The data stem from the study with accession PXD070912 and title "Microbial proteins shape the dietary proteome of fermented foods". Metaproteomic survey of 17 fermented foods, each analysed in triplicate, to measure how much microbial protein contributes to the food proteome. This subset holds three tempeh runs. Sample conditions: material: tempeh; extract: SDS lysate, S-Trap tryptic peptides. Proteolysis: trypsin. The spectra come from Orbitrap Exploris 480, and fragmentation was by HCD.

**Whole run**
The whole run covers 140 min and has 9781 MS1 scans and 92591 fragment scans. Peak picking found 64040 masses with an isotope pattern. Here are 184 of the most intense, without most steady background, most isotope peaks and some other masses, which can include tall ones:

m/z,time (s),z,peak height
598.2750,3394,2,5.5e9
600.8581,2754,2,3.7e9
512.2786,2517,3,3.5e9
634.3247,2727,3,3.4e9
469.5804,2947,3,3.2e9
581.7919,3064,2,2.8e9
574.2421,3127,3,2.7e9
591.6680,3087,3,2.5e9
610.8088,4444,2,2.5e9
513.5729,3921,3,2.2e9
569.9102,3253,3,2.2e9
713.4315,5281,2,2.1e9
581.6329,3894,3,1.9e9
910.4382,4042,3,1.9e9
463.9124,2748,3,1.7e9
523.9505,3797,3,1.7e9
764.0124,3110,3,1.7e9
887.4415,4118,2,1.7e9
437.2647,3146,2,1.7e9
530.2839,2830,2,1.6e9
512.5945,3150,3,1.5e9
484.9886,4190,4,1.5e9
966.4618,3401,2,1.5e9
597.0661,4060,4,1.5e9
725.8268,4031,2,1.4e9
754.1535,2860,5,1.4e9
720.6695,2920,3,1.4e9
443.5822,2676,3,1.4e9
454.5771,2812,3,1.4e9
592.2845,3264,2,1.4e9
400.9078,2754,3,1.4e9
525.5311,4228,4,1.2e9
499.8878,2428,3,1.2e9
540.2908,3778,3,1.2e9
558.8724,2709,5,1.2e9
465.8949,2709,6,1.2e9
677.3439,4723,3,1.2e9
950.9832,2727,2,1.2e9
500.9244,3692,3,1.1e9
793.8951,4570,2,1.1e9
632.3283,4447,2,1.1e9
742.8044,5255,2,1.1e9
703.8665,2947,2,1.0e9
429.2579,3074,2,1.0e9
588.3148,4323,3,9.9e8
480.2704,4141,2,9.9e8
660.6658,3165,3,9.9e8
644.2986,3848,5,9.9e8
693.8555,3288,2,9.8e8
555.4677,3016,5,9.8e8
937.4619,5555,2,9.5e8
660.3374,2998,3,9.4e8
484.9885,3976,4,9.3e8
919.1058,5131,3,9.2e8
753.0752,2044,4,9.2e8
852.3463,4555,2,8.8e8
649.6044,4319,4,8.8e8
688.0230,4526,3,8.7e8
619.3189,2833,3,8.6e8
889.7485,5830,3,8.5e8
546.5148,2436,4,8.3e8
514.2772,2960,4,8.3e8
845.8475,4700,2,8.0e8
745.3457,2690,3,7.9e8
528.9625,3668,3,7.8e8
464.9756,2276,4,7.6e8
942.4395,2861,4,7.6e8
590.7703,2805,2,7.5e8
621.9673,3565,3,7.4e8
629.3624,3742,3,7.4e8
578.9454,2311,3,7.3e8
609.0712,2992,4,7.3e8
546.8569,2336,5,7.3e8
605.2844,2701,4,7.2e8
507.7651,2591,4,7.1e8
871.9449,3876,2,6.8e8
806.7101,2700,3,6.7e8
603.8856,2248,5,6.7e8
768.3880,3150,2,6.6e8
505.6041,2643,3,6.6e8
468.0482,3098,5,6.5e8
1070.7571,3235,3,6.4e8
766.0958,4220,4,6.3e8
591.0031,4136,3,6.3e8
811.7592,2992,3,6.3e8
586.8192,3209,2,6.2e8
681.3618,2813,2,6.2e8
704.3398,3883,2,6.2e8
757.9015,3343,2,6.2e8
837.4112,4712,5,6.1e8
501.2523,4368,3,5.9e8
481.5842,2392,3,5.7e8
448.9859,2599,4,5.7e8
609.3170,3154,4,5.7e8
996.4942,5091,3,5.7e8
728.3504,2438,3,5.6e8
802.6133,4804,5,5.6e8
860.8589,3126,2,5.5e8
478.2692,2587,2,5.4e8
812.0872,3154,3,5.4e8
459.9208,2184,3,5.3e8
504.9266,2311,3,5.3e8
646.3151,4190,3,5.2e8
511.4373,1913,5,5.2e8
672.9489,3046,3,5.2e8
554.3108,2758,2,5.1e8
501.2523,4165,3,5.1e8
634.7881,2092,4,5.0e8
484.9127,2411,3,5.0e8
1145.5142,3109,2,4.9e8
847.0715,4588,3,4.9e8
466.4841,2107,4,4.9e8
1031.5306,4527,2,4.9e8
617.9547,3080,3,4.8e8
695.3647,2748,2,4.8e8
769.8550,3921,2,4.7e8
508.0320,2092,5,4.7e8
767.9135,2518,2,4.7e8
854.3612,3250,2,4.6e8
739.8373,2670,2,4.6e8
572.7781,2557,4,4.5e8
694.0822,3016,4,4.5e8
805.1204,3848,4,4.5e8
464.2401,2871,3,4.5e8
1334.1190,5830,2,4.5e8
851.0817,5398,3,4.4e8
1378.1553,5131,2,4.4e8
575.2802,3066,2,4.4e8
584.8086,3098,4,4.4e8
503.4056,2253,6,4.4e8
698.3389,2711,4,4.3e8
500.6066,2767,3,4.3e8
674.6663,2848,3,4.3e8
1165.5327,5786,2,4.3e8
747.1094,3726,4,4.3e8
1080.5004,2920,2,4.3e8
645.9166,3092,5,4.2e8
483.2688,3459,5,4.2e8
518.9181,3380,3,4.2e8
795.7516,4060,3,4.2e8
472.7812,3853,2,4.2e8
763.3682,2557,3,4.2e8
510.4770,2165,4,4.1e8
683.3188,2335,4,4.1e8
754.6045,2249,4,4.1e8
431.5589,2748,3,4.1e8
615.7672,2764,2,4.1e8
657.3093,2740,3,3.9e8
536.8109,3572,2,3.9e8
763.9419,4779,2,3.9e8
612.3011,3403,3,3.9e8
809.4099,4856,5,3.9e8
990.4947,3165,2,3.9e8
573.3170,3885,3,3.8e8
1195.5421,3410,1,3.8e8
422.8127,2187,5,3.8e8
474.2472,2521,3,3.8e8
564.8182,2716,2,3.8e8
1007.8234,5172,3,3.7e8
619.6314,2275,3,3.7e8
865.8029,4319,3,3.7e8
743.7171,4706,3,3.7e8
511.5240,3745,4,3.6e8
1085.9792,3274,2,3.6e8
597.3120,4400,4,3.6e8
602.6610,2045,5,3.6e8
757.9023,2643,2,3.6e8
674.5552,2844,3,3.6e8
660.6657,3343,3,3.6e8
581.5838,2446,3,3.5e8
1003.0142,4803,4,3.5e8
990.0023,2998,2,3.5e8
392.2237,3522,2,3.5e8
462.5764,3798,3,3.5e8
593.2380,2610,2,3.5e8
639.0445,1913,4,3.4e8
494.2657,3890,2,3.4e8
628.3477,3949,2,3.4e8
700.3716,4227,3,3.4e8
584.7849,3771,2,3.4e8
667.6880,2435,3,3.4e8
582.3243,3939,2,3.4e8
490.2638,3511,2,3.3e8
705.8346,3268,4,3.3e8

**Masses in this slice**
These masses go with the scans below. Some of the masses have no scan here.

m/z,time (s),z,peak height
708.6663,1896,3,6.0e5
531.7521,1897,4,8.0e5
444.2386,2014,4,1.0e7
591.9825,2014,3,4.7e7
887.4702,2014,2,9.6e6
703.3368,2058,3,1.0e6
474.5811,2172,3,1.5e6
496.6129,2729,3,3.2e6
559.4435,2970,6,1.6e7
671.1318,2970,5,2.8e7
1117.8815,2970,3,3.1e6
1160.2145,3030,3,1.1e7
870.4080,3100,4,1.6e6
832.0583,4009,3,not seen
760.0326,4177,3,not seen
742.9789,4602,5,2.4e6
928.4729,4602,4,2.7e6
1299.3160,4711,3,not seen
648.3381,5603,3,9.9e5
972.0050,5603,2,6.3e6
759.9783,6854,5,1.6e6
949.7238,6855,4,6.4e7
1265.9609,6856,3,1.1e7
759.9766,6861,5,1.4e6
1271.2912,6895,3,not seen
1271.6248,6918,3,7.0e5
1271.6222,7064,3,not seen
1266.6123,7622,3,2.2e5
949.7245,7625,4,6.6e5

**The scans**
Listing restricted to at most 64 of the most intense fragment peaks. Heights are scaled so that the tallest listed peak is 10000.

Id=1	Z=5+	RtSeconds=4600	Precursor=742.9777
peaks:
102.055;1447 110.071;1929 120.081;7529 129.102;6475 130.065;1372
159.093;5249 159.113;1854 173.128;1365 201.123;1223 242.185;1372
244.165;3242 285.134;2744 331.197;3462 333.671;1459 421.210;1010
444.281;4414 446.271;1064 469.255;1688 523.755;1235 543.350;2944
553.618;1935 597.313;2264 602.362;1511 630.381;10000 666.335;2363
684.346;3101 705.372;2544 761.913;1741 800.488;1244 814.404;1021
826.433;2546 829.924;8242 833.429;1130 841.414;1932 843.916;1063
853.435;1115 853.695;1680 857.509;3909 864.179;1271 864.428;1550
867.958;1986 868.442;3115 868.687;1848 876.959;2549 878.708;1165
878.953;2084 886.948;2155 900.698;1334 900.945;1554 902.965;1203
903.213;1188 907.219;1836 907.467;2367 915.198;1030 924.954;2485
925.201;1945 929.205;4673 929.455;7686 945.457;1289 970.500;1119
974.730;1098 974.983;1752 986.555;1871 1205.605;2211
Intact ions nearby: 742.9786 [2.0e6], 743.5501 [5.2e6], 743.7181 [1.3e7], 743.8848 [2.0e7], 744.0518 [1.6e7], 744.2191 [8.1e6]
Ions assigned:
446.27  y4
602.36  y6 +GV
833.43  y8 +C[Carbamidomethyl]A
1205.61  y11 +PFQ
829.92  y15^2
553.62  y15^3
886.95  y16^2 +N
242.19  b2 +LK
705.37  b13^2
761.91  b14^2 +I
826.43  b15^2 +E
876.96  b16^2 +T
868.44  b23^3
867.96  b16-18^2
102.06  E immonium
120.08  F immonium
159.09  W immonium
Assignment: LKPDNRIESEGGLIETWNPNNKPFQC[Carbamidomethyl]AGVALSR
Confidence: 0.90
Close rivals: none close

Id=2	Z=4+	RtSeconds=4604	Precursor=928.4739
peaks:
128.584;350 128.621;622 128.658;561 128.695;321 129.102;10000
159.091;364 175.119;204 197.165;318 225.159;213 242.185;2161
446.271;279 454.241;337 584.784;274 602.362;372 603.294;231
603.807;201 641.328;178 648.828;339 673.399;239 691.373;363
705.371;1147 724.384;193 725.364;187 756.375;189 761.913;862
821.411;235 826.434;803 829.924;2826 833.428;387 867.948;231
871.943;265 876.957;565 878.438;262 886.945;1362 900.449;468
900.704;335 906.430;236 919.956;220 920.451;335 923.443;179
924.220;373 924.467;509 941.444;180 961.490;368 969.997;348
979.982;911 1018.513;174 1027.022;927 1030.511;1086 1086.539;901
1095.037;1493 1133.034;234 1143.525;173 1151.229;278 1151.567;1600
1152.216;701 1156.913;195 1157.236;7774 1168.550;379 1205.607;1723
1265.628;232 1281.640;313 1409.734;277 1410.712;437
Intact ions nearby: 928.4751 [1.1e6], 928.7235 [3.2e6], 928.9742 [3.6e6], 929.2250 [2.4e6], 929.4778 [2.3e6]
The same neutral mass as scan 1, at another charge and at about the same time. The peaks in common include that scan's b15^2, b16^2, y4, y6, y8, y11, y15^2 and y16^2.
Ions assigned:
175.12  y1 +R
446.27  y4 +ALS
602.36  y6 +GV
673.40  y7 +A
833.43  y8 +C[Carbamidomethyl]
961.49  y9 +Q
1205.61  y11 +PF
829.92  y15^2
886.95  y16^2 +N
979.98  y17^2 +W
1030.51  y18^2 +T
1095.04  y19^2 +E
1151.57  y20^2 +I
1086.54  y29^3
1157.24  y31^3 +PD
242.19  b2 +LK
648.83  b12^2
1409.73  b13 +L
705.37  b13^2
761.91  b14^2 +I
826.43  b15^2 +E
876.96  b16^2 +T
970.00  b17^2 +W
1027.02  b18^2 +N
821.41  y15-17^2
878.44  y16-17^2
225.16  b2-17
867.95  b16-18^2
1018.51  b18-17^2
924.22  prec-17^4
454.24  int(PNNK)
159.09  W immonium
924.47  prec-17^4 13C
Assignment: LKPDNRIESEGGLIETWNPNNKPFQC[Carbamidomethyl]AGVALSR
Confidence: 0.99
Close rivals: none close

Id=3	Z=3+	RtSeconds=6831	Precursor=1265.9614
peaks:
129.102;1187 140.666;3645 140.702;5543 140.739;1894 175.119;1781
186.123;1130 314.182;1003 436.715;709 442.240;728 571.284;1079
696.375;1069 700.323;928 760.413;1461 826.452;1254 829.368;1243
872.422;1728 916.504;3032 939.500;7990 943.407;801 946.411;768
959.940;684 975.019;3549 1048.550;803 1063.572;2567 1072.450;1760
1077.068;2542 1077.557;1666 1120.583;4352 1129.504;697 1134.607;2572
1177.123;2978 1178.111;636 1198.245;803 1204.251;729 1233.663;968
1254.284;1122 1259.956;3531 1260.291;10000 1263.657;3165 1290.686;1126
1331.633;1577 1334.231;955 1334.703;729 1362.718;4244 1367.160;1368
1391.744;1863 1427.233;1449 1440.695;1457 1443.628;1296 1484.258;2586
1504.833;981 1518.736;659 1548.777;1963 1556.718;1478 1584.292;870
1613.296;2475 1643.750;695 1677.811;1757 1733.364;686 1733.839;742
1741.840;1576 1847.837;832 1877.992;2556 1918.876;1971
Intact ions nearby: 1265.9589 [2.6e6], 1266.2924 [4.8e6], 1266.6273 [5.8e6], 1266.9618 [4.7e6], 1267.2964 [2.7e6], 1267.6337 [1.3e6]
Ions assigned:
175.12  y1 +R
760.41  y6
916.50  y8 +GV
1063.57  y9 +F
1134.61  y10 +A
1263.66  y11 +E
1391.74  y12 +K
696.38  y12^2
1504.83  y13 +L
826.45  y14^2 +F
1877.99  y16 +PE
939.50  y16^2
975.02  y17^2 +A
1048.55  y18^2 +F
1077.07  y19^2 +G
1120.58  y20^2 +S
1177.12  y21^2 +L
1233.66  y22^2 +I
1290.69  y23^2 +N
1362.72  y25^2 +GS
1427.23  y26^2 +E
1484.26  y27^2 +N
1548.78  y28^2 +E
1613.30  y29^2 +E
1677.81  y30^2 +E
1741.84  y31^2 +Q
1204.25  y32^3 +Q
186.12  b2 +GK
314.18  b3 +Q
442.24  b4 +Q
571.28  b5 +E
700.32  b6 +E
829.37  b7 +E
943.41  b8 +N
1072.45  b9 +E
1443.63  b13
1556.72  b14 +L
1643.75  b15 +S
1847.84  b17 +GF
1918.88  b18 +A
959.94  b18^2
1331.63  b24^2
1367.16  b25^2 +A
1440.70  b26^2 +F
1518.74  b28^2 +GV
1259.96  prec-18^3
1260.29  prec-17^3
Assignment: GKQQEEENEGSNILSGFAPEFLKEAFGVNMQIVR
Confidence: 0.99
Close rivals: none close

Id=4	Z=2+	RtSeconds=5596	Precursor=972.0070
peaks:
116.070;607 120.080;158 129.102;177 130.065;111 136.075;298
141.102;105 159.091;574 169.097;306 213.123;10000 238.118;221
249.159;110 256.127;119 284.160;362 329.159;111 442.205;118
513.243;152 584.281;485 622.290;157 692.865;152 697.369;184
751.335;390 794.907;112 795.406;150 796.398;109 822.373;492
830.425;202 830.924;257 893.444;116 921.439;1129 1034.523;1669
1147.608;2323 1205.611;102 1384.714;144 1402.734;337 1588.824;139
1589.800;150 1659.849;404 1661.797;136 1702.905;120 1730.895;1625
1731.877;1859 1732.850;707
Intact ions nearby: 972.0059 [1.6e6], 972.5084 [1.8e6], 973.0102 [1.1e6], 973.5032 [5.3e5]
Ions assigned:
116.07  y1 +P
213.12  y2 +P
284.16  y3 +A
796.40  y8
622.29  b6
751.34  b7 +E
822.37  b8 +A
921.44  b9 +V
1034.52  b10 +I
1147.61  b11 +L
1402.73  b14 +PSA
794.91  b15^2 +W
1659.85  b16 +A
830.43  b16^2
1730.90  b17 +A
1384.71  b14-18
692.87  b14-18^2
893.44  a9
141.10  int(AP-28)
169.10  int(AP)
238.12  int(PSA-18)
256.13  int(PSA)
329.16  int(AWA)
442.21  int(PSAW)
513.24  int(PSAWA)
584.28  int(PSAWAA)
159.09  W immonium
795.41  b15^2 13C
830.92  b16^2 13C
Assignment: AVDAQHEAVILPSAWAAPP
Confidence: 0.99
Close rivals: none close

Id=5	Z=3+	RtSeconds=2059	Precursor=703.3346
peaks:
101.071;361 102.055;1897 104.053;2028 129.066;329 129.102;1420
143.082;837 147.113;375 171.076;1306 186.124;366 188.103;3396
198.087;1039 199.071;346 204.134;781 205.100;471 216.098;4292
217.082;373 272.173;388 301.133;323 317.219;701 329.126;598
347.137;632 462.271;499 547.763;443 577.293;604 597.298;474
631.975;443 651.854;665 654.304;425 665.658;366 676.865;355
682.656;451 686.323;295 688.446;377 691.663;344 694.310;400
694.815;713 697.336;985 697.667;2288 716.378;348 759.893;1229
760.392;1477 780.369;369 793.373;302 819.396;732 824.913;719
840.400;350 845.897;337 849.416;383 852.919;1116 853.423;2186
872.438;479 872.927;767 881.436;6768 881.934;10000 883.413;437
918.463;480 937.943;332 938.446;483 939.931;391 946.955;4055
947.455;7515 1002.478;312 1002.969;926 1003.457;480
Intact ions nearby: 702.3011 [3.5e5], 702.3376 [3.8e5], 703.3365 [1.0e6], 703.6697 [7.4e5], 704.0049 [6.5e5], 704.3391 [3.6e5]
Ions assigned:
147.11  y1 +K
204.13  y2 +G
317.22  y3 +I
651.85  y14^2
716.38  y15^2 +E
759.89  y16^2 +S
852.92  y18^2 +GE
881.44  y19^2 +G
946.96  y20^2 +M
216.10  b2 +NT
347.14  b3 +M
129.10  y1-18
186.12  y2-18
872.44  y19-18^2
872.93  y19-17^2
937.94  y20-18^2
938.45  y20-17^2
198.09  b2-18
199.07  b2-17
329.13  b3-18
188.10  a2
697.34  prec-18^3
697.67  prec-17^3
217.08  int(ES)
102.06  E immonium
104.05  M immonium
760.39  y16^2 13C
853.42  y18^2 13C
881.93  y19^2 13C
947.46  y20^2 13C
Assignment: NTMGGESEGGGGKEEGKSVIGK
Confidence: 0.90
Close rivals: none close

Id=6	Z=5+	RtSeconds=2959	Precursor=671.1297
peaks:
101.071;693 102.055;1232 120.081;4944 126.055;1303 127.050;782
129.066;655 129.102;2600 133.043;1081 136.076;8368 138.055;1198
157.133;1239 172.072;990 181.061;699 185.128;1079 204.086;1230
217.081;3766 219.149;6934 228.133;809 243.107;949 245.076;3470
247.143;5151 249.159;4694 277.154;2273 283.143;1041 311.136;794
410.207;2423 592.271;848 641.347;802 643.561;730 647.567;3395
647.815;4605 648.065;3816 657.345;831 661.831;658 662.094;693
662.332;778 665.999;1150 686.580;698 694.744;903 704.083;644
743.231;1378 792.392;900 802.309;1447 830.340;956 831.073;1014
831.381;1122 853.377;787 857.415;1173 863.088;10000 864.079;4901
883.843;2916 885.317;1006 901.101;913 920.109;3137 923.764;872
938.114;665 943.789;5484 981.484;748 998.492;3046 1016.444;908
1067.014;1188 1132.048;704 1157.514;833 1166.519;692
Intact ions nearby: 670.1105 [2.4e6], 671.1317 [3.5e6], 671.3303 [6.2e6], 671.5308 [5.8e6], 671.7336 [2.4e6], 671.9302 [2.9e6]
Ions assigned:
641.35  y6
998.49  y17^2
666.00  y17^3
1067.01  y18^2 +H
792.39  y20^3 +IE
863.09  y22^3 +PD
901.10  y23^3 +N
920.11  y24^3 +G
943.79  y25^3 +A
981.48  y26^3 +L
247.14  b2 +VF
410.21  b3 +Y
129.10  y1-18
219.15  a2
129.07  int(AG)
157.13  int(LA-28)
172.07  int(GN)
185.13  int(LA)
243.11  int(AGN)
249.16  int(YL-28)
277.15  int(YL)
592.27  int(PDIEH)
101.07  Q immonium
102.06  E immonium
120.08  F immonium
136.08  Y immonium
Assignment: VFYLAGNPDIEHPETMQQQQQQKSHGGRK
Confidence: 0.90
Close rivals: none close

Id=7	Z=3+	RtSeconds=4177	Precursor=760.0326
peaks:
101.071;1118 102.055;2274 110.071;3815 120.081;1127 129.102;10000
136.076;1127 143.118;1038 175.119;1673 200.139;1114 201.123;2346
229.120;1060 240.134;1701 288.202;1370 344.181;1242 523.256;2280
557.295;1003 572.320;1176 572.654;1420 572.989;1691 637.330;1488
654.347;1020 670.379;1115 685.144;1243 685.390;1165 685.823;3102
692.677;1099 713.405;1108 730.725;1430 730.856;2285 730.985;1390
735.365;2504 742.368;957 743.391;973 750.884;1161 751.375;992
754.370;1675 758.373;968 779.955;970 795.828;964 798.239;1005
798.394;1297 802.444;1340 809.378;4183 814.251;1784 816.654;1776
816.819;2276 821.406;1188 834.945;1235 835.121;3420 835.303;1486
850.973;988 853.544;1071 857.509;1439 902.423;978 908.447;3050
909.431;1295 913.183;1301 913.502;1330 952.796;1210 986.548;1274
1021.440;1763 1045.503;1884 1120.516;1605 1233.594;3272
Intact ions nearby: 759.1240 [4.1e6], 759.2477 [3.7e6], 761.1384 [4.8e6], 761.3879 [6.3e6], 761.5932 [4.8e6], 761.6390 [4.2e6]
Ions assigned:
175.12  y1 +R
288.20  y2 +I
637.33  y5 +GYE
809.38  y7 +GN[Deamidated]
908.45  y8 +V
1045.50  y9 +H
523.26  y9^2
1021.44  b8
1120.52  b9 +V
1233.59  b10 +I
685.82  b11^2 +H
735.37  b12^2 +V
102.06  E immonium
110.07  H immonium
136.08  Y immonium
Assignment: RIEC[Carbamidomethyl]PSYDVIHVGN[Deamidated]GYEIR
Confidence: 0.75
Close rivals: none close

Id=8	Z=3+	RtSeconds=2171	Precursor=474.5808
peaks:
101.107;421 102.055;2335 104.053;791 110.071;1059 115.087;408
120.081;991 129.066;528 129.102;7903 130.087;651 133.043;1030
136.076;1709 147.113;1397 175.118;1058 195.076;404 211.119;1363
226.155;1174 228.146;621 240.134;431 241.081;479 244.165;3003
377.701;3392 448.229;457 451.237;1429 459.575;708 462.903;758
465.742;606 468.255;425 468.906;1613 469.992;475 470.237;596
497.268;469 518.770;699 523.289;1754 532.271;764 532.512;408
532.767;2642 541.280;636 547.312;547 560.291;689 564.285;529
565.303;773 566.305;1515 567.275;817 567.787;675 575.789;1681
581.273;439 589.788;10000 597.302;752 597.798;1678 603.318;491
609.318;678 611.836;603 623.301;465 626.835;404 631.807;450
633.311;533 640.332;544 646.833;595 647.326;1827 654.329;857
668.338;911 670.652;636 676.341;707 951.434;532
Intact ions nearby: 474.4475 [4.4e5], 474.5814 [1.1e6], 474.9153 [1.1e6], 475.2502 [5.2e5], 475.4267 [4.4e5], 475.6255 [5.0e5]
Ions assigned:
147.11  y1 +K
244.17  y2 +P
668.34  y5 +FYN
597.80  y10^2
228.15  b2 +AR
377.70  b7^2
451.24  b8^2 +F
532.77  b9^2 +Y
589.79  b10^2 +N
129.10  y1-18
130.09  y1-17
226.16  y2-18
211.12  b2-17
581.27  b10-17^2
468.91  prec-17^3
101.11  K immonium
120.08  F immonium
136.08  Y immonium
Assignment: ARPSRADFYNPK
Confidence: 0.99
Close rivals: none close

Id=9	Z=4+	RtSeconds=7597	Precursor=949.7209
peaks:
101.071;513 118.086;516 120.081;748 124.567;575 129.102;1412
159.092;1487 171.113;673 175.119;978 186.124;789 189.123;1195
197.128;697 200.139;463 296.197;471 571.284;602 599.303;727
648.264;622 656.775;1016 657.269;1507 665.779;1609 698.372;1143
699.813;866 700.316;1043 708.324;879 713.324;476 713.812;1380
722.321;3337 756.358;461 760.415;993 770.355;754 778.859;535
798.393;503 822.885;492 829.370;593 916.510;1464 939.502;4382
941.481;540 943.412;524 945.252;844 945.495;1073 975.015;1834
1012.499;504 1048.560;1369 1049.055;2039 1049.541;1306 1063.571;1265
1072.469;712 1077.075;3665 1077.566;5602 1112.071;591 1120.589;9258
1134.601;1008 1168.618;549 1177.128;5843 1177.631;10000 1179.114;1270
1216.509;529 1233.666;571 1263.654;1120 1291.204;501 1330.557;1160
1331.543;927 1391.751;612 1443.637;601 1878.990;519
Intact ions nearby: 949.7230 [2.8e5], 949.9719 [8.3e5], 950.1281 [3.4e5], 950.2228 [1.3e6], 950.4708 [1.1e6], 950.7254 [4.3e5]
The same neutral mass as scan 3, at another charge, but 13 min later. The peaks in common include that scan's y12, y16^2, y17^2, y18^2, y19^2, y20^2, y21^2 and y22^2.
Ions assigned:
175.12  y1 +R
760.42  y6
916.51  y8 +GV
1063.57  y9 +F
1134.60  y10 +A
1263.65  y11 +E
1391.75  y12 +K
939.50  y16^2
975.02  y17^2 +A
1048.56  y18^2 +F
1077.08  y19^2 +G
1120.59  y20^2 +S
1177.13  y21^2 +L
1233.67  y22^2 +I
186.12  b2 +GK
571.28  b5 +QQE
700.32  b6 +E
829.37  b7 +E
943.41  b8 +N
1072.47  b9 +E
1216.51  b11 +GS
1330.56  b12 +N
665.78  b12^2
1443.64  b13 +I
722.32  b13^2
778.86  b14^2 +L
1112.07  y20-17^2
1168.62  y21-17^2
656.78  b12-18^2
657.27  b12-17^2
713.32  b13-18^2
713.81  b13-17^2
770.36  b14-17^2
101.07  Q immonium
120.08  F immonium
1049.06  y18^2 13C
1177.63  y21^2 13C
Assignment: GKQQEEENEGSNILSGFAPEFLKEAFGVNMQIVR
Confidence: 0.99
Close rivals: none close

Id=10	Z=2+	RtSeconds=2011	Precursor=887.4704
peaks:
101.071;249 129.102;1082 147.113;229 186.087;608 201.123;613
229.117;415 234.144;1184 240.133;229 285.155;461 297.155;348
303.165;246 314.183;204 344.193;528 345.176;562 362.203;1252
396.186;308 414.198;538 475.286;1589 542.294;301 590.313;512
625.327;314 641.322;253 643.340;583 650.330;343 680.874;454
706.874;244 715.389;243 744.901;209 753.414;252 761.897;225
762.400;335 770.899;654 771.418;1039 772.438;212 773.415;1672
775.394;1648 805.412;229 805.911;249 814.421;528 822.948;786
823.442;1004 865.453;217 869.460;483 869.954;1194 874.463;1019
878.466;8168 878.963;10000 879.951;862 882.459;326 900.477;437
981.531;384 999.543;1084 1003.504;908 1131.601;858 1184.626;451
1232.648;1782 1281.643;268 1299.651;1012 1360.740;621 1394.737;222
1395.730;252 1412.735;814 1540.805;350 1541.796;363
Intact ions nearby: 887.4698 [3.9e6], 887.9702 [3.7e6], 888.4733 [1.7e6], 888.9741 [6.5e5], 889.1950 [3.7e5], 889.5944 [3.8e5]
Ions assigned:
147.11  y1 +K
234.14  y2 +S
362.20  y3 +Q
475.29  y4 +I
590.31  y5 +D
775.39  y7 +GQ
874.46  y8 +V
1003.50  y9 +E
1131.60  y10 +K
1232.65  y11 +T
1360.74  y12 +K
680.87  y12^2
744.90  y13^2 +Q
773.42  y14^2 +G
822.95  y15^2 +V
229.12  b2 +EV
414.20  b4 +GQ
542.29  b5 +K
643.34  b6 +T
900.48  b8 +KE
999.54  b9 +V
1184.63  b11 +GQ
1299.65  b12 +D
650.33  b12^2
1412.74  b13 +I
706.87  b13^2
1540.81  b14 +Q
770.90  b14^2
814.42  b15^2 +S
129.10  y1-18
344.19  y3-18
345.18  y3-17
396.19  b4-18
625.33  b6-18
882.46  b8-18
981.53  b9-18
1281.64  b12-18
641.32  b12-18^2
1394.74  b13-18
761.90  b14-18^2
805.41  b15-18^2
805.91  b15-17^2
201.12  a2
878.47  prec-18^2
878.96  prec-17^2
186.09  int(GQ)
285.16  int(VGQ)
314.18  int(GQK)
101.07  Q immonium
762.40  b14-18^2 13C
1395.73  b13-18 13C
1541.80  b14 13C
Assignment: EVGQKTKEVGQDIQSK
Confidence: 0.99
Close rivals: none close

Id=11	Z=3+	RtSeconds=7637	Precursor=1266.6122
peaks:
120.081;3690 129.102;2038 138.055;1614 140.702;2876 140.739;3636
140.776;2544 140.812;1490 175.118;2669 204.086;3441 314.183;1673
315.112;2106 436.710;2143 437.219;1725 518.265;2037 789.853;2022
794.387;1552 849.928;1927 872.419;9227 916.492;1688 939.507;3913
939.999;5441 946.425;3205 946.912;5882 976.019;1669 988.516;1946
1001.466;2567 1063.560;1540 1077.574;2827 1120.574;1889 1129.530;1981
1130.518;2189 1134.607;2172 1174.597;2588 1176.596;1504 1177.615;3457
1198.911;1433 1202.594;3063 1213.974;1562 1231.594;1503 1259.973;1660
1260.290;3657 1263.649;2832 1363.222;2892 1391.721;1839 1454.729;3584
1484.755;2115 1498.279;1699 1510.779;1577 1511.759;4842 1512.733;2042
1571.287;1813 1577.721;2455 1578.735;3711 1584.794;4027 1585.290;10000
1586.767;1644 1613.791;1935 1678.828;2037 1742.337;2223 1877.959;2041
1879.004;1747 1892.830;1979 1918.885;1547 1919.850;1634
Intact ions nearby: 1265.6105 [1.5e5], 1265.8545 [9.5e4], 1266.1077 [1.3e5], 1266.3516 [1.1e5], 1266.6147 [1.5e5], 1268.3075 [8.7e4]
Ions assigned:
175.12  y1 +R
916.49  y8
1063.56  y9 +F
1134.61  y10 +A
1263.65  y11 +E
1391.72  y12 +K
1877.96  y16
939.51  y16^2
1120.57  y20^2
1363.22  y25^2
1484.76  y27^2 +NE
1613.79  y29^2 +EE
1742.34  y31^2 +QE
314.18  b3 +GKQ
1919.85  b18
1260.29  prec-18^3
120.08  F immonium
Assignment: GKQQEEENEGSN[Deamidated]ILSGFAPEFLKEAFGVNMQIVR picked at isotope +1
Confidence: 0.80
Close rivals: none close

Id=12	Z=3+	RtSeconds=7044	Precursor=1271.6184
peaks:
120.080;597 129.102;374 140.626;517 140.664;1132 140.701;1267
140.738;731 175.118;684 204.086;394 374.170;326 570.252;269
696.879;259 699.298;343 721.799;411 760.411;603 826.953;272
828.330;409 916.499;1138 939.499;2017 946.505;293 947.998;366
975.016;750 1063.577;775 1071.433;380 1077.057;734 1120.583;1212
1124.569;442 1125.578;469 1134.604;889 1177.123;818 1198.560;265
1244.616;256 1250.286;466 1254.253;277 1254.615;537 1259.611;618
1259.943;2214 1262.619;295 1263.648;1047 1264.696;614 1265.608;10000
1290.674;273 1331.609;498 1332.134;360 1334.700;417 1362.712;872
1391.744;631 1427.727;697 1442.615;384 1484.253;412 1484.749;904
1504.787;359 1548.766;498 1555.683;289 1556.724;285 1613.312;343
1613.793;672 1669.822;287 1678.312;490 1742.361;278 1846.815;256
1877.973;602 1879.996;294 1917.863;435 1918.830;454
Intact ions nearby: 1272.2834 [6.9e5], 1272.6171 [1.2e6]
Ions assigned:
175.12  y1 +R
948.00  y16^2
1556.72  b14
1331.61  b24^2
1262.62  y11-18
1504.79  y13-17
1877.97  y16-17
1077.06  y19-17^2
1290.67  y23-17^2
1362.71  y25-17^2
1484.25  y27-17^2
1548.77  y28-17^2
1250.29  prec-64^3
1265.61  prec-18^3
374.17  int(PEF)
120.08  F immonium
1484.75  y27-17^2 13C
Assignment: GKQQEEENEGSNILSGFAPEFLKEAFGVN[Deamidated]M[Oxidation]QIVR
Confidence: 0.20
Close rivals: GKQQEEENEGSNILSGFAPEFLKEAFGVNM[Oxidation]Q[Deamidated]IVR 0.10

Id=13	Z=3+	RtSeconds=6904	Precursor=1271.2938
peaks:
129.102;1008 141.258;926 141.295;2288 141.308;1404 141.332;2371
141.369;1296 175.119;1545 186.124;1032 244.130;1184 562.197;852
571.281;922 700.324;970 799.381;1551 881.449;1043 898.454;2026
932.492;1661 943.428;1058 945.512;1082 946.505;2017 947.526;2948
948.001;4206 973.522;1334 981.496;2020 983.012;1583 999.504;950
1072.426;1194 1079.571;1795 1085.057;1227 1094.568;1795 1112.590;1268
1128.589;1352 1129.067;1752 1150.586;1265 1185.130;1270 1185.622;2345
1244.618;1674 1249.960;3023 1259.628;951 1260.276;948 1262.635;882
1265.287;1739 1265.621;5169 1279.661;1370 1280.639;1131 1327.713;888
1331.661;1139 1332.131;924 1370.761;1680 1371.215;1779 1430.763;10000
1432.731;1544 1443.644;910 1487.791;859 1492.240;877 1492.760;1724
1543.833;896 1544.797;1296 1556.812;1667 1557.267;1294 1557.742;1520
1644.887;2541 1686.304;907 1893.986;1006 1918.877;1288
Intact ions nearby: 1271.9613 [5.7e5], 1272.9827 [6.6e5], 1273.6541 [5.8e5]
Compared with scan 3, this peptide measures about 16.00 Da heavier. Shared peaks include scan 3's b2, b5, b6, b8, b13, b18, b24^2 and y1. Moved by the same mass: scan 3's y8 to 932.49, y9 to 1079.57, y10 to 1150.59, y11 to 1279.66, y16 to 1893.99.
Ions assigned:
175.12  y1 +R
932.49  y8
1079.57  y9 +F
1150.59  y10 +A
1279.66  y11 +E
1893.99  y16
983.01  y17^2 +A
1085.06  y19^2 +GF
1128.59  y20^2 +S
1185.13  y21^2 +L
1492.24  y27^2
186.12  b2 +GK
571.28  b5 +QQE
700.32  b6 +E
943.43  b8 +EN
1443.64  b13
1918.88  b18
1331.66  b24^2
1262.64  y11-17
1249.96  prec-64^3
1265.29  prec-18^3
1265.62  prec-17^3
1185.62  y21^2 13C
Assignment: GKQQEEENEGSNILSGFAPEFLKEAFGVNM[Oxidation]QIVR
Confidence: 0.90
Close rivals: none close

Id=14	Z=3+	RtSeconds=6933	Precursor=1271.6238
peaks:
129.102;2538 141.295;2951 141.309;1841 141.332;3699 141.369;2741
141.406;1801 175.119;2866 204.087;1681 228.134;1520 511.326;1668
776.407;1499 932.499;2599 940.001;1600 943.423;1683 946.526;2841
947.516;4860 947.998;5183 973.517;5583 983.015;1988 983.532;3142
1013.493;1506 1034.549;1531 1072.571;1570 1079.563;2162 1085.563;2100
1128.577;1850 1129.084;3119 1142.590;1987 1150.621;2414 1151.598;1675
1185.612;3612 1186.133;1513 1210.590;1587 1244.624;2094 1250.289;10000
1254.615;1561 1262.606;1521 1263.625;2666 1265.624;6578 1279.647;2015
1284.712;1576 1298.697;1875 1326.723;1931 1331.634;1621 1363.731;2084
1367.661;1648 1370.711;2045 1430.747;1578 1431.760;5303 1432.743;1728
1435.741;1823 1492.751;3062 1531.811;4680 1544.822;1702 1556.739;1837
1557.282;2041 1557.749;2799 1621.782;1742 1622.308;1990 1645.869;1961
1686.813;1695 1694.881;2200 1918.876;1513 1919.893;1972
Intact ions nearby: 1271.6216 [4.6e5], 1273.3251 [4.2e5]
Ions assigned:
175.12  y1 +R
776.41  y6
932.50  y8 +GV
1079.56  y9 +F
1150.62  y10 +A
1279.65  y11 +E
983.02  y17^2
1128.58  y20^2 +SGF
1298.70  y23^2 +NIL
1370.71  y25^2 +GS
943.42  b8
1556.74  b14
1918.88  b18
1331.63  b24^2
1262.61  y11-17
1265.62  prec-17^3
1129.08  y20^2 13C
1557.75  b14 13C
1919.89  b18 13C
Assignment: GKQQEEENEGSNILSGFAPEFLKEAFGVNM[Oxidation]QIVR picked at isotope +1
Confidence: 0.60
Close rivals: GKQQEEEN[Deamidated]EGSNILSGFAPEFLKEAFGVNM[Oxidation]QIVR 0.05

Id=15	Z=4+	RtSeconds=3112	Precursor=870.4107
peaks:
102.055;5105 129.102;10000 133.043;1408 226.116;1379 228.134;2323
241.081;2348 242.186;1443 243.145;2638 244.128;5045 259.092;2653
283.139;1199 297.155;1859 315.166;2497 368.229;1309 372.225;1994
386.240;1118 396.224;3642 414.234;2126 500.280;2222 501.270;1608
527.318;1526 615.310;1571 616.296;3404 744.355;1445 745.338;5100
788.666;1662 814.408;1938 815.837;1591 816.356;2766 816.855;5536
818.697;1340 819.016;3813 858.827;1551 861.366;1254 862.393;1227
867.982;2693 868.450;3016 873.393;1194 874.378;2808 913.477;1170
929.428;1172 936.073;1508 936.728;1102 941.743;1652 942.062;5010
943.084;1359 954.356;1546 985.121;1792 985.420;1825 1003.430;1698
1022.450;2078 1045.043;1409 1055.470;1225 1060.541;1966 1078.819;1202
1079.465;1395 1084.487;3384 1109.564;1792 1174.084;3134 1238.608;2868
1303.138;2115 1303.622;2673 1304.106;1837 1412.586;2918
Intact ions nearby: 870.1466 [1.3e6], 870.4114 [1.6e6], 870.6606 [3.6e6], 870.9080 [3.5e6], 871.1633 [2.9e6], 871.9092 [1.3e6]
Ions assigned:
244.13  y2 +PQ
372.23  y3 +K
501.27  y4 +E
616.30  y5 +D
745.34  y6 +E
874.38  y7 +E
1003.43  y8 +E
1412.59  y23^2
942.06  y23^3
1022.45  y25^3 +IK
1055.47  y26^3 +V
1084.49  y27^3 +S
228.13  b3 +GGL
315.17  b4 +S
414.23  b5 +V
527.32  b6 +I
1045.04  b19^2
1109.56  b20^2 +E
1174.08  b21^2 +E
1238.61  b22^2 +E
1303.14  b23^2 +E
226.12  y2-18
985.42  y8-18
297.16  b4-18
396.22  b5-18
368.23  b8-17^2
386.24  a5
241.08  int(EE-18)
242.19  int(IK)
259.09  int(EE)
102.06  E immonium
Assignment: GGLSVIKPPTDEQQQRPQEEEEEEEDEKPQ
Confidence: 0.99
Close rivals: none close

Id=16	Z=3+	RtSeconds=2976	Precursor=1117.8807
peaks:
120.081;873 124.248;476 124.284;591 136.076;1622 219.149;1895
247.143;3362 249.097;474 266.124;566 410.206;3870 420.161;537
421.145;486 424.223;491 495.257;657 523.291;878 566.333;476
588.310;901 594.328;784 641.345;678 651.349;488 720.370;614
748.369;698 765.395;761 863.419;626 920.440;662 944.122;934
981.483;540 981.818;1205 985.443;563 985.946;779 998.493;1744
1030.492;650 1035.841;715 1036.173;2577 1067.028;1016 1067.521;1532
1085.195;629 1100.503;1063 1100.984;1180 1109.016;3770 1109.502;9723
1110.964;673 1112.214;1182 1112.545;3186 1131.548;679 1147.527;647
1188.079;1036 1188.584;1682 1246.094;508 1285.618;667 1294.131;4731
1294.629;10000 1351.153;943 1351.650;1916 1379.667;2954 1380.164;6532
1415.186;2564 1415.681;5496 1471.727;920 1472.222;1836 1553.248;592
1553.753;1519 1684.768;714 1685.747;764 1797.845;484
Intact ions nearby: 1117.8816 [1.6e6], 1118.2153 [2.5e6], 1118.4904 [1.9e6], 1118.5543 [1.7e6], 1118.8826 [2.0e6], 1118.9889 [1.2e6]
The same neutral mass as scan 6, in a different charge state and at about the same time. Shared peaks include that scan's b2, b3, y6, y17^2, y18^2 and y26^3.
Ions assigned:
641.35  y6
998.49  y17^2
1067.03  y18^2 +H
1131.55  y19^2 +E
1188.08  y20^2 +I
1294.13  y22^2 +PD
1351.15  y23^2 +N
1379.67  y24^2 +G
1415.19  y25^2 +A
1471.73  y26^2 +L
981.48  y26^3
1553.25  y27^2 +Y
1035.84  y27^3
247.14  b2 +VF
410.21  b3 +Y
523.29  b4 +L
594.33  b5 +A
651.35  b6 +G
765.40  b7 +N
1285.62  y22-17^2
748.37  b7-17
1797.85  b16-17
219.15  a2
566.33  a5
1112.21  prec-17^3
424.22  int(FYL)
495.26  int(FYLA)
120.08  F immonium
136.08  Y immonium
981.82  y26^3 13C
1036.17  y27^3 13C
1067.52  y18^2 13C
1112.55  prec-17^3 13C
1188.58  y20^2 13C
1294.63  y22^2 13C
1351.65  y23^2 13C
1380.16  y24^2 13C
1415.68  y25^2 13C
1472.22  y26^2 13C
1553.75  y27^2 13C
Assignment: VFYLAGNPDIEHPETMQQQQQQKSHGGRK
Confidence: 0.90
Close rivals: none close

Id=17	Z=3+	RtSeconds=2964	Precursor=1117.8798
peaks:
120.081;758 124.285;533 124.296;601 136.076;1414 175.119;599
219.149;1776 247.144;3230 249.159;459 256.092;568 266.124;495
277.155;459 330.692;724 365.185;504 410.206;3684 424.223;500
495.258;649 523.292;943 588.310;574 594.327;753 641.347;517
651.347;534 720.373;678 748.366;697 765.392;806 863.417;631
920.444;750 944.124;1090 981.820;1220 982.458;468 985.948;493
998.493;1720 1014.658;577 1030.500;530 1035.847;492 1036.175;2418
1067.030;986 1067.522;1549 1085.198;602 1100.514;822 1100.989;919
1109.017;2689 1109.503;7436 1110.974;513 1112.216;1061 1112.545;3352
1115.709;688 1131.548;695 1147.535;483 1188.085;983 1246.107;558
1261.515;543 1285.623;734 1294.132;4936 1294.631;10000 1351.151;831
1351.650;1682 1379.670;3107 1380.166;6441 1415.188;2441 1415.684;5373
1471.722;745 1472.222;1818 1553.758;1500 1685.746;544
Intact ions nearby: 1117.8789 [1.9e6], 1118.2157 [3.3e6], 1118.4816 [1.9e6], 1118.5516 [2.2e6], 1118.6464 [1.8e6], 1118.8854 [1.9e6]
The same precursor as scan 16 and at about the same time. Recurring here: scan 16's y18^2, y19^2, y20^2, y22^2, y23^2, y24^2, y25^2 and y26^2.
Ions assigned:
641.35  y6
998.49  y17^2
1067.03  y18^2 +H
1131.55  y19^2 +E
1188.09  y20^2 +I
1294.13  y22^2 +PD
1351.15  y23^2 +N
1379.67  y24^2 +G
1415.19  y25^2 +A
1471.72  y26^2 +L
247.14  b2 +VF
410.21  b3 +Y
523.29  b4 +L
594.33  b5 +A
651.35  b6 +G
765.39  b7 +N
1285.62  y22-17^2
748.37  b7-17
219.15  a2
1112.22  prec-17^3
424.22  int(FYL)
495.26  int(FYLA)
120.08  F immonium
136.08  Y immonium
1067.52  y18^2 13C
1112.55  prec-17^3 13C
1294.63  y22^2 13C
1351.65  y23^2 13C
1380.17  y24^2 13C
1415.68  y25^2 13C
1472.22  y26^2 13C
Assignment: VFYLAGNPDIEHPETMQQQQQQKSHGGRK
Confidence: 0.90
Close rivals: none close

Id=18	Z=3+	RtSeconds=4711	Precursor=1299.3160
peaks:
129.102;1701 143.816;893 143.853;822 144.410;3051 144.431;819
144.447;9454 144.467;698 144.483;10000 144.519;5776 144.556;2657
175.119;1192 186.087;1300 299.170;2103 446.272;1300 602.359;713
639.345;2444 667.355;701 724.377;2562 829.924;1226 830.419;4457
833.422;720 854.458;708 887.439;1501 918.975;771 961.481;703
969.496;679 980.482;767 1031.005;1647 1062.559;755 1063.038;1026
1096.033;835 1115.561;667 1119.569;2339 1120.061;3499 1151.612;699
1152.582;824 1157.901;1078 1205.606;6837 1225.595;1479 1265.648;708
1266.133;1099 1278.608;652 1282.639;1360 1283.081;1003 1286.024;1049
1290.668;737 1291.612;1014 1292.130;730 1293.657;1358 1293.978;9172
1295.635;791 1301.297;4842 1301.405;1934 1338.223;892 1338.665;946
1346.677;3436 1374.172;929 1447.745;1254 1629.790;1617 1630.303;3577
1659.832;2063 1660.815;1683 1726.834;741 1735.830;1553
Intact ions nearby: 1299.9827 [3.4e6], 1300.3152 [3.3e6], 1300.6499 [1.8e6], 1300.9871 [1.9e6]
Compared with scan 2, the neutral mass is about 185.06 Da heavier. Recurring here: that scan's y1, y4, y6, y8, y9, y11 and y15^2. Shifted by that mass, divided by the ion's charge: scan 2's b14^2 to 854.46 (b16^2 here), b15^2 to 918.98 (b17^2 here), b16^2 to 969.50 (b18^2 here), b18^2 to 1119.57 (b20^2 here).
Ions assigned:
175.12  y1 +R
446.27  y4 +ALS
602.36  y6 +GV
833.42  y8 +C[Carbamidomethyl]A
961.48  y9 +Q
1205.61  y11 +PF
667.36  y12^2 +K
1447.75  y13 +N
724.38  y13^2
829.92  y15^2 +PN
186.09  b2 +NA
299.17  b3 +L
639.35  b6 +KPD
1151.61  b10
854.46  b16^2
918.98  b17^2 +E
969.50  b18^2 +T
1119.57  b20^2 +WN
1726.83  y31-17^2
1293.66  prec-17^3
1120.06  b20^2 13C
Assignment: NALKPDNRIESEGGLIETWNPNNKPFQC[Carbamidomethyl]AGVALSR
Confidence: 0.99
Close rivals: none close

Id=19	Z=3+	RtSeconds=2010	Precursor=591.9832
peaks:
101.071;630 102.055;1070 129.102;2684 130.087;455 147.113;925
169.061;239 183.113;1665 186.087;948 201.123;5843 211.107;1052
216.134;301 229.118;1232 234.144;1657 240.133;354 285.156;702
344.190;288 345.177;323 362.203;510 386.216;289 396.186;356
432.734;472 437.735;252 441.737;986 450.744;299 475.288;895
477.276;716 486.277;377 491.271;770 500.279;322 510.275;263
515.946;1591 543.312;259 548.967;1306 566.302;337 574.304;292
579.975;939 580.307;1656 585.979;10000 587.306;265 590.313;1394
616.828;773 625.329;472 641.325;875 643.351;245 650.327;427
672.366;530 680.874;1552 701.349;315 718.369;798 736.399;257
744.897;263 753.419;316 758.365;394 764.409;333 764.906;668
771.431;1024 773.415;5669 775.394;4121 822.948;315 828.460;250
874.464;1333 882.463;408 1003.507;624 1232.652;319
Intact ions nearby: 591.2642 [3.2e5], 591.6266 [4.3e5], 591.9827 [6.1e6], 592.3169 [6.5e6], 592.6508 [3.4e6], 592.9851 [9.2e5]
Same neutral mass as scan 10, at another charge and at about the same time. Shared peaks include scan 10's y7, y8, y9, y11, y12^2, y13^2, y14^2 and y15^2.
Ions assigned:
147.11  y1 +K
234.14  y2 +S
362.20  y3 +Q
475.29  y4 +I
590.31  y5 +D
718.37  y6 +Q
775.39  y7 +G
874.46  y8 +V
437.74  y8^2
1003.51  y9 +E
566.30  y10^2 +K
1232.65  y11 +T
616.83  y11^2
680.87  y12^2 +K
744.90  y13^2 +Q
773.42  y14^2 +G
515.95  y14^3
822.95  y15^2 +V
548.97  y15^3
229.12  b2 +EV
771.43  b7
386.22  b7^2
450.74  b8^2 +E
500.28  b9^2 +V
650.33  b12^2 +GQD
129.10  y1-18
130.09  y1-17
216.13  y2-18
344.19  y3-18
345.18  y3-17
701.35  y6-17
758.37  y7-17
672.37  y12-17^2
736.40  y13-17^2
764.41  y14-18^2
764.91  y14-17^2
211.11  b2-18
396.19  b4-18
625.33  b6-18
753.42  b7-18
882.46  b8-18
441.74  b8-18^2
491.27  b9-18^2
641.33  b12-18^2
102.06  a1
201.12  a2
585.98  prec-18^3
186.09  int(GQ)
285.16  int(VGQ)
101.07  Q immonium
Assignment: EVGQKTKEVGQDIQSK
Confidence: 0.99
Close rivals: none close

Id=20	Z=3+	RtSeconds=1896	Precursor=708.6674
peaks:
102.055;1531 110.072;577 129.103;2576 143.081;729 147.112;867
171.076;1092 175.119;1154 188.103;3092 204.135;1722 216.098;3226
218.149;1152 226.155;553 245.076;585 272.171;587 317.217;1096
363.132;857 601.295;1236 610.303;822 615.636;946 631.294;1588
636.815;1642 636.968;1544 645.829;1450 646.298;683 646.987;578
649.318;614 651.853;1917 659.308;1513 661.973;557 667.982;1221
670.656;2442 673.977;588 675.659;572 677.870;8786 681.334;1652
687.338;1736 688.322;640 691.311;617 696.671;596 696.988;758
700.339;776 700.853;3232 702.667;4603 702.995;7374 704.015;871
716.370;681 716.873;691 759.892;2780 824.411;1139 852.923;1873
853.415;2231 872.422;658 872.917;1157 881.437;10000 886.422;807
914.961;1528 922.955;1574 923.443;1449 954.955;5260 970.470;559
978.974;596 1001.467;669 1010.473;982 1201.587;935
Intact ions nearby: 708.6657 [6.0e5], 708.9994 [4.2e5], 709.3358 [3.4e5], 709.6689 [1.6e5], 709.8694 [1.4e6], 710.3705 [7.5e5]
Relative to scan 5, this peptide measures about 16.00 Da heavier. Recurring here: that scan's y1, y2, y3, y14^2, y15^2, y16^2, y18^2 and y19^2. Shifted by that mass, divided by the ion's charge: that scan's b3 to 363.13, y20^2 to 954.96.
Ions assigned:
147.11  y1 +K
204.14  y2 +G
317.22  y3 +I
651.85  y14^2
716.37  y15^2 +E
759.89  y16^2 +S
824.41  y17^2 +E
852.92  y18^2 +G
881.44  y19^2 +G
954.96  y20^2 +M[Oxidation]
636.97  y20^3
670.66  y21^3 +T
216.10  b2 +NT
363.13  b3 +M[Oxidation]
129.10  y1-18
872.42  y19-18^2
872.92  y19-17^2
922.96  y20-64^2
188.10  a2
687.34  prec-64^3
702.67  prec-18^3
703.00  prec-17^3
102.06  E immonium
716.87  y15^2 13C
Assignment: NTM[Oxidation]GGESEGGGGKEEGKSVIGK
Confidence: 0.90
Close rivals: none close

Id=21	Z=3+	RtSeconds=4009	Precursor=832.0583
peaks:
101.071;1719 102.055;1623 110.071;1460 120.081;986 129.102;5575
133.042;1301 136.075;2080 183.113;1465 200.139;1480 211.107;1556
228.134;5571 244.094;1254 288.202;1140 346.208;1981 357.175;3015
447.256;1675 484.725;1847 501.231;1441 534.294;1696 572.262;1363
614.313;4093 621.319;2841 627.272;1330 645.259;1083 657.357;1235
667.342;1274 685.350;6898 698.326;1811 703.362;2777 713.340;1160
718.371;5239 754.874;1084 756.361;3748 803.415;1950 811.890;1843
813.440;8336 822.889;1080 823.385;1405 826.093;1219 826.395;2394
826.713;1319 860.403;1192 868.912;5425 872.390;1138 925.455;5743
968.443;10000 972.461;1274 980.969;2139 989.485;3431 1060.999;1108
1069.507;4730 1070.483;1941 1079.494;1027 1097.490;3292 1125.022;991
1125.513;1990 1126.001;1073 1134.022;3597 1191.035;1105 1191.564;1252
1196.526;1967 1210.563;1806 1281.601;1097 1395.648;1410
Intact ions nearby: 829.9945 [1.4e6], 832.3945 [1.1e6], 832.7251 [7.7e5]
Ions assigned:
756.36  y6
968.44  y8 +PD
484.73  y8^2
1097.49  y9 +E
1210.56  y10 +L
1281.60  y11 +A
1395.65  y12 +N
698.33  y12^2
754.87  y13^2 +L
811.89  y14^2 +N
868.91  y15^2 +N
925.46  y16^2 +L
989.49  y17^2 +Q
1069.51  y18^2 +C[Carbamidomethyl]
713.34  y18^3
1134.02  y19^2 +E
1191.04  y20^2 +N
228.13  b2 +LN
357.18  b3 +E
645.26  b5 +C[Carbamidomethyl]Q
872.39  b7 +LN
860.40  y15-17^2
980.97  y17-17^2
1061.00  y18-17^2
1125.02  y19-18^2
1125.51  y19-17^2
211.11  b2-17
1196.53  b10-17
200.14  a2
244.09  int(NE)
101.07  Q immonium
102.06  E immonium
110.07  H immonium
133.04  C(cam) immonium
Assignment: LNEC[Carbamidomethyl]QLNNLNALEPDHRVESE
Confidence: 0.99
Close rivals: none close

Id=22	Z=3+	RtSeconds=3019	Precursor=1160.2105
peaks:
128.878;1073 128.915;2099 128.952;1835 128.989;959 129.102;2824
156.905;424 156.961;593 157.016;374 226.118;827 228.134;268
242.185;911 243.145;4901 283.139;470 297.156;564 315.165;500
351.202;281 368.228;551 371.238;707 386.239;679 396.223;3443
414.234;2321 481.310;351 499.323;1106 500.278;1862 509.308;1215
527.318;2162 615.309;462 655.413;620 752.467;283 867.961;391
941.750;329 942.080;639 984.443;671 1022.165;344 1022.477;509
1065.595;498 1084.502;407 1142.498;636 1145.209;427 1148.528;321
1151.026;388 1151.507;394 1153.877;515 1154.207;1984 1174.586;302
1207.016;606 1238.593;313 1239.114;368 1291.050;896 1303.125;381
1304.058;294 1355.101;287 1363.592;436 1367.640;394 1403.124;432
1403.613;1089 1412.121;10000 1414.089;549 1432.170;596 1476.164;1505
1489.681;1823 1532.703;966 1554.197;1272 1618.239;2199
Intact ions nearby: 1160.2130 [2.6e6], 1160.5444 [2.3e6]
Same neutral mass as scan 15, at another charge, but 2 min earlier. Shared peaks include scan 15's b3, b4, b5, b6, b22^2, b23^2 and y27^3.
Ions assigned:
1084.50  y27^3
228.13  b3 +GGL
315.17  b4 +S
414.23  b5 +V
527.32  b6 +I
655.41  b7 +K
752.47  b8 +P
1065.60  b11 +PTD
867.96  b16^2
1238.59  b22^2
1303.13  b23^2 +E
1367.64  b24^2 +E
1432.17  b25^2 +E
1489.68  b26^2 +D
1554.20  b27^2 +E
1618.24  b28^2 +K
226.12  y2-18
1403.61  y23-18^2
297.16  b4-18
396.22  b5-18
509.31  b6-18
368.23  b8-17^2
386.24  a5
499.32  a6
1154.21  prec-18^3
Assignment: GGLSVIKPPTDEQQQRPQEEEEEEEDEKPQ
Confidence: 0.99
Close rivals: none close

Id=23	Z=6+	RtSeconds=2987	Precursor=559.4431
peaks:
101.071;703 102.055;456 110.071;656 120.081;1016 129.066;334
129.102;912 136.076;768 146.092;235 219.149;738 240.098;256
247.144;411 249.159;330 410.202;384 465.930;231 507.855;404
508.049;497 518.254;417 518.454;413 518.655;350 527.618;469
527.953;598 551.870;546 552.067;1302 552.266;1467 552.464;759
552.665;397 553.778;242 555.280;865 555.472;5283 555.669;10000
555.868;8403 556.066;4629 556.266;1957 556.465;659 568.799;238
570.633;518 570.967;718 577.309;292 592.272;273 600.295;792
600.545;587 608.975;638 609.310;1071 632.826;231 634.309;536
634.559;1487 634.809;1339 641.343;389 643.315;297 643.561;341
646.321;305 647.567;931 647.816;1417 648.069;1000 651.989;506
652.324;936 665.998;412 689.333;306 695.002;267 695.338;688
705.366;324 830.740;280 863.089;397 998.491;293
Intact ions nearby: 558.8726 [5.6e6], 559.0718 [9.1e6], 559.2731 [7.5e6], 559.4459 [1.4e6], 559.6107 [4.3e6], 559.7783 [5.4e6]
The same neutral mass as scan 17, in a different charge state and at about the same time. Shared peaks include scan 17's b2, b3, y6 and y17^2.
Ions assigned:
641.34  y6
577.31  y10^2
705.37  y12^2 +QQ
998.49  y17^2
666.00  y17^3
830.74  y21^3
863.09  y22^3 +P
247.14  b2 +VF
410.20  b3 +Y
129.10  y1-18
568.80  y10-17^2
632.83  y11-17^2
219.15  a2
101.07  Q immonium
102.06  E immonium
110.07  H immonium
120.08  F immonium
136.08  Y immonium
Assignment: VFYLAGNPDIEHPETMQQQQQQKSHGGRK
Confidence: 0.90
Close rivals: none close

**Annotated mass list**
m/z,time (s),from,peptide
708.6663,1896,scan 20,NTM[Oxidation]GGESEGGGGKEEGKSVIGK
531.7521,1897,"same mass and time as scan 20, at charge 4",NTM[Oxidation]GGESEGGGGKEEGKSVIGK
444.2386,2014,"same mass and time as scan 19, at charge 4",EVGQKTKEVGQDIQSK
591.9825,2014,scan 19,EVGQKTKEVGQDIQSK
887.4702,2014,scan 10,EVGQKTKEVGQDIQSK
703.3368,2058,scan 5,NTMGGESEGGGGKEEGKSVIGK
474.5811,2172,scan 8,ARPSRADFYNPK
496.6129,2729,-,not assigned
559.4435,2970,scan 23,VFYLAGNPDIEHPETMQQQQQQKSHGGRK
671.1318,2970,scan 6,VFYLAGNPDIEHPETMQQQQQQKSHGGRK
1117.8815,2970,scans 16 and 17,VFYLAGNPDIEHPETMQQQQQQKSHGGRK
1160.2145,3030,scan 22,GGLSVIKPPTDEQQQRPQEEEEEEEDEKPQ
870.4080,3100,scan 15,GGLSVIKPPTDEQQQRPQEEEEEEEDEKPQ
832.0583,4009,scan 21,LNEC[Carbamidomethyl]QLNNLNALEPDHRVESE
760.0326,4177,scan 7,RIEC[Carbamidomethyl]PSYDVIHVGN[Deamidated]GYEIR (uncertain)
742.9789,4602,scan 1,LKPDNRIESEGGLIETWNPNNKPFQC[Carbamidomethyl]AGVALSR
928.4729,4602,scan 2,LKPDNRIESEGGLIETWNPNNKPFQC[Carbamidomethyl]AGVALSR
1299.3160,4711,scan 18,NALKPDNRIESEGGLIETWNPNNKPFQC[Carbamidomethyl]AGVALSR
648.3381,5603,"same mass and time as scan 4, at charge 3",AVDAQHEAVILPSAWAAPP
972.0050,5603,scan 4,AVDAQHEAVILPSAWAAPP
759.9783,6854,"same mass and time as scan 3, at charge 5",GKQQEEENEGSNILSGFAPEFLKEAFGVNMQIVR
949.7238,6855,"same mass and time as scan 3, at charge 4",GKQQEEENEGSNILSGFAPEFLKEAFGVNMQIVR
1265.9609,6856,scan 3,GKQQEEENEGSNILSGFAPEFLKEAFGVNMQIVR
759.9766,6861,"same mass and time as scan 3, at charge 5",GKQQEEENEGSNILSGFAPEFLKEAFGVNMQIVR
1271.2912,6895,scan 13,GKQQEEENEGSNILSGFAPEFLKEAFGVNM[Oxidation]QIVR
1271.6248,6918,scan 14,GKQQEEENEGSNILSGFAPEFLKEAFGVNM[Oxidation]QIVR picked at isotope +1 (uncertain)
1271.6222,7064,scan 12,GKQQEEENEGSNILSGFAPEFLKEAFGVN[Deamidated]M[Oxidation]QIVR (only a guess)
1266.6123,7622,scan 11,GKQQEEENEGSN[Deamidated]ILSGFAPEFLKEAFGVNMQIVR picked at isotope +1 (uncertain)
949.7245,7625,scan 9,GKQQEEENEGSNILSGFAPEFLKEAFGVNMQIVR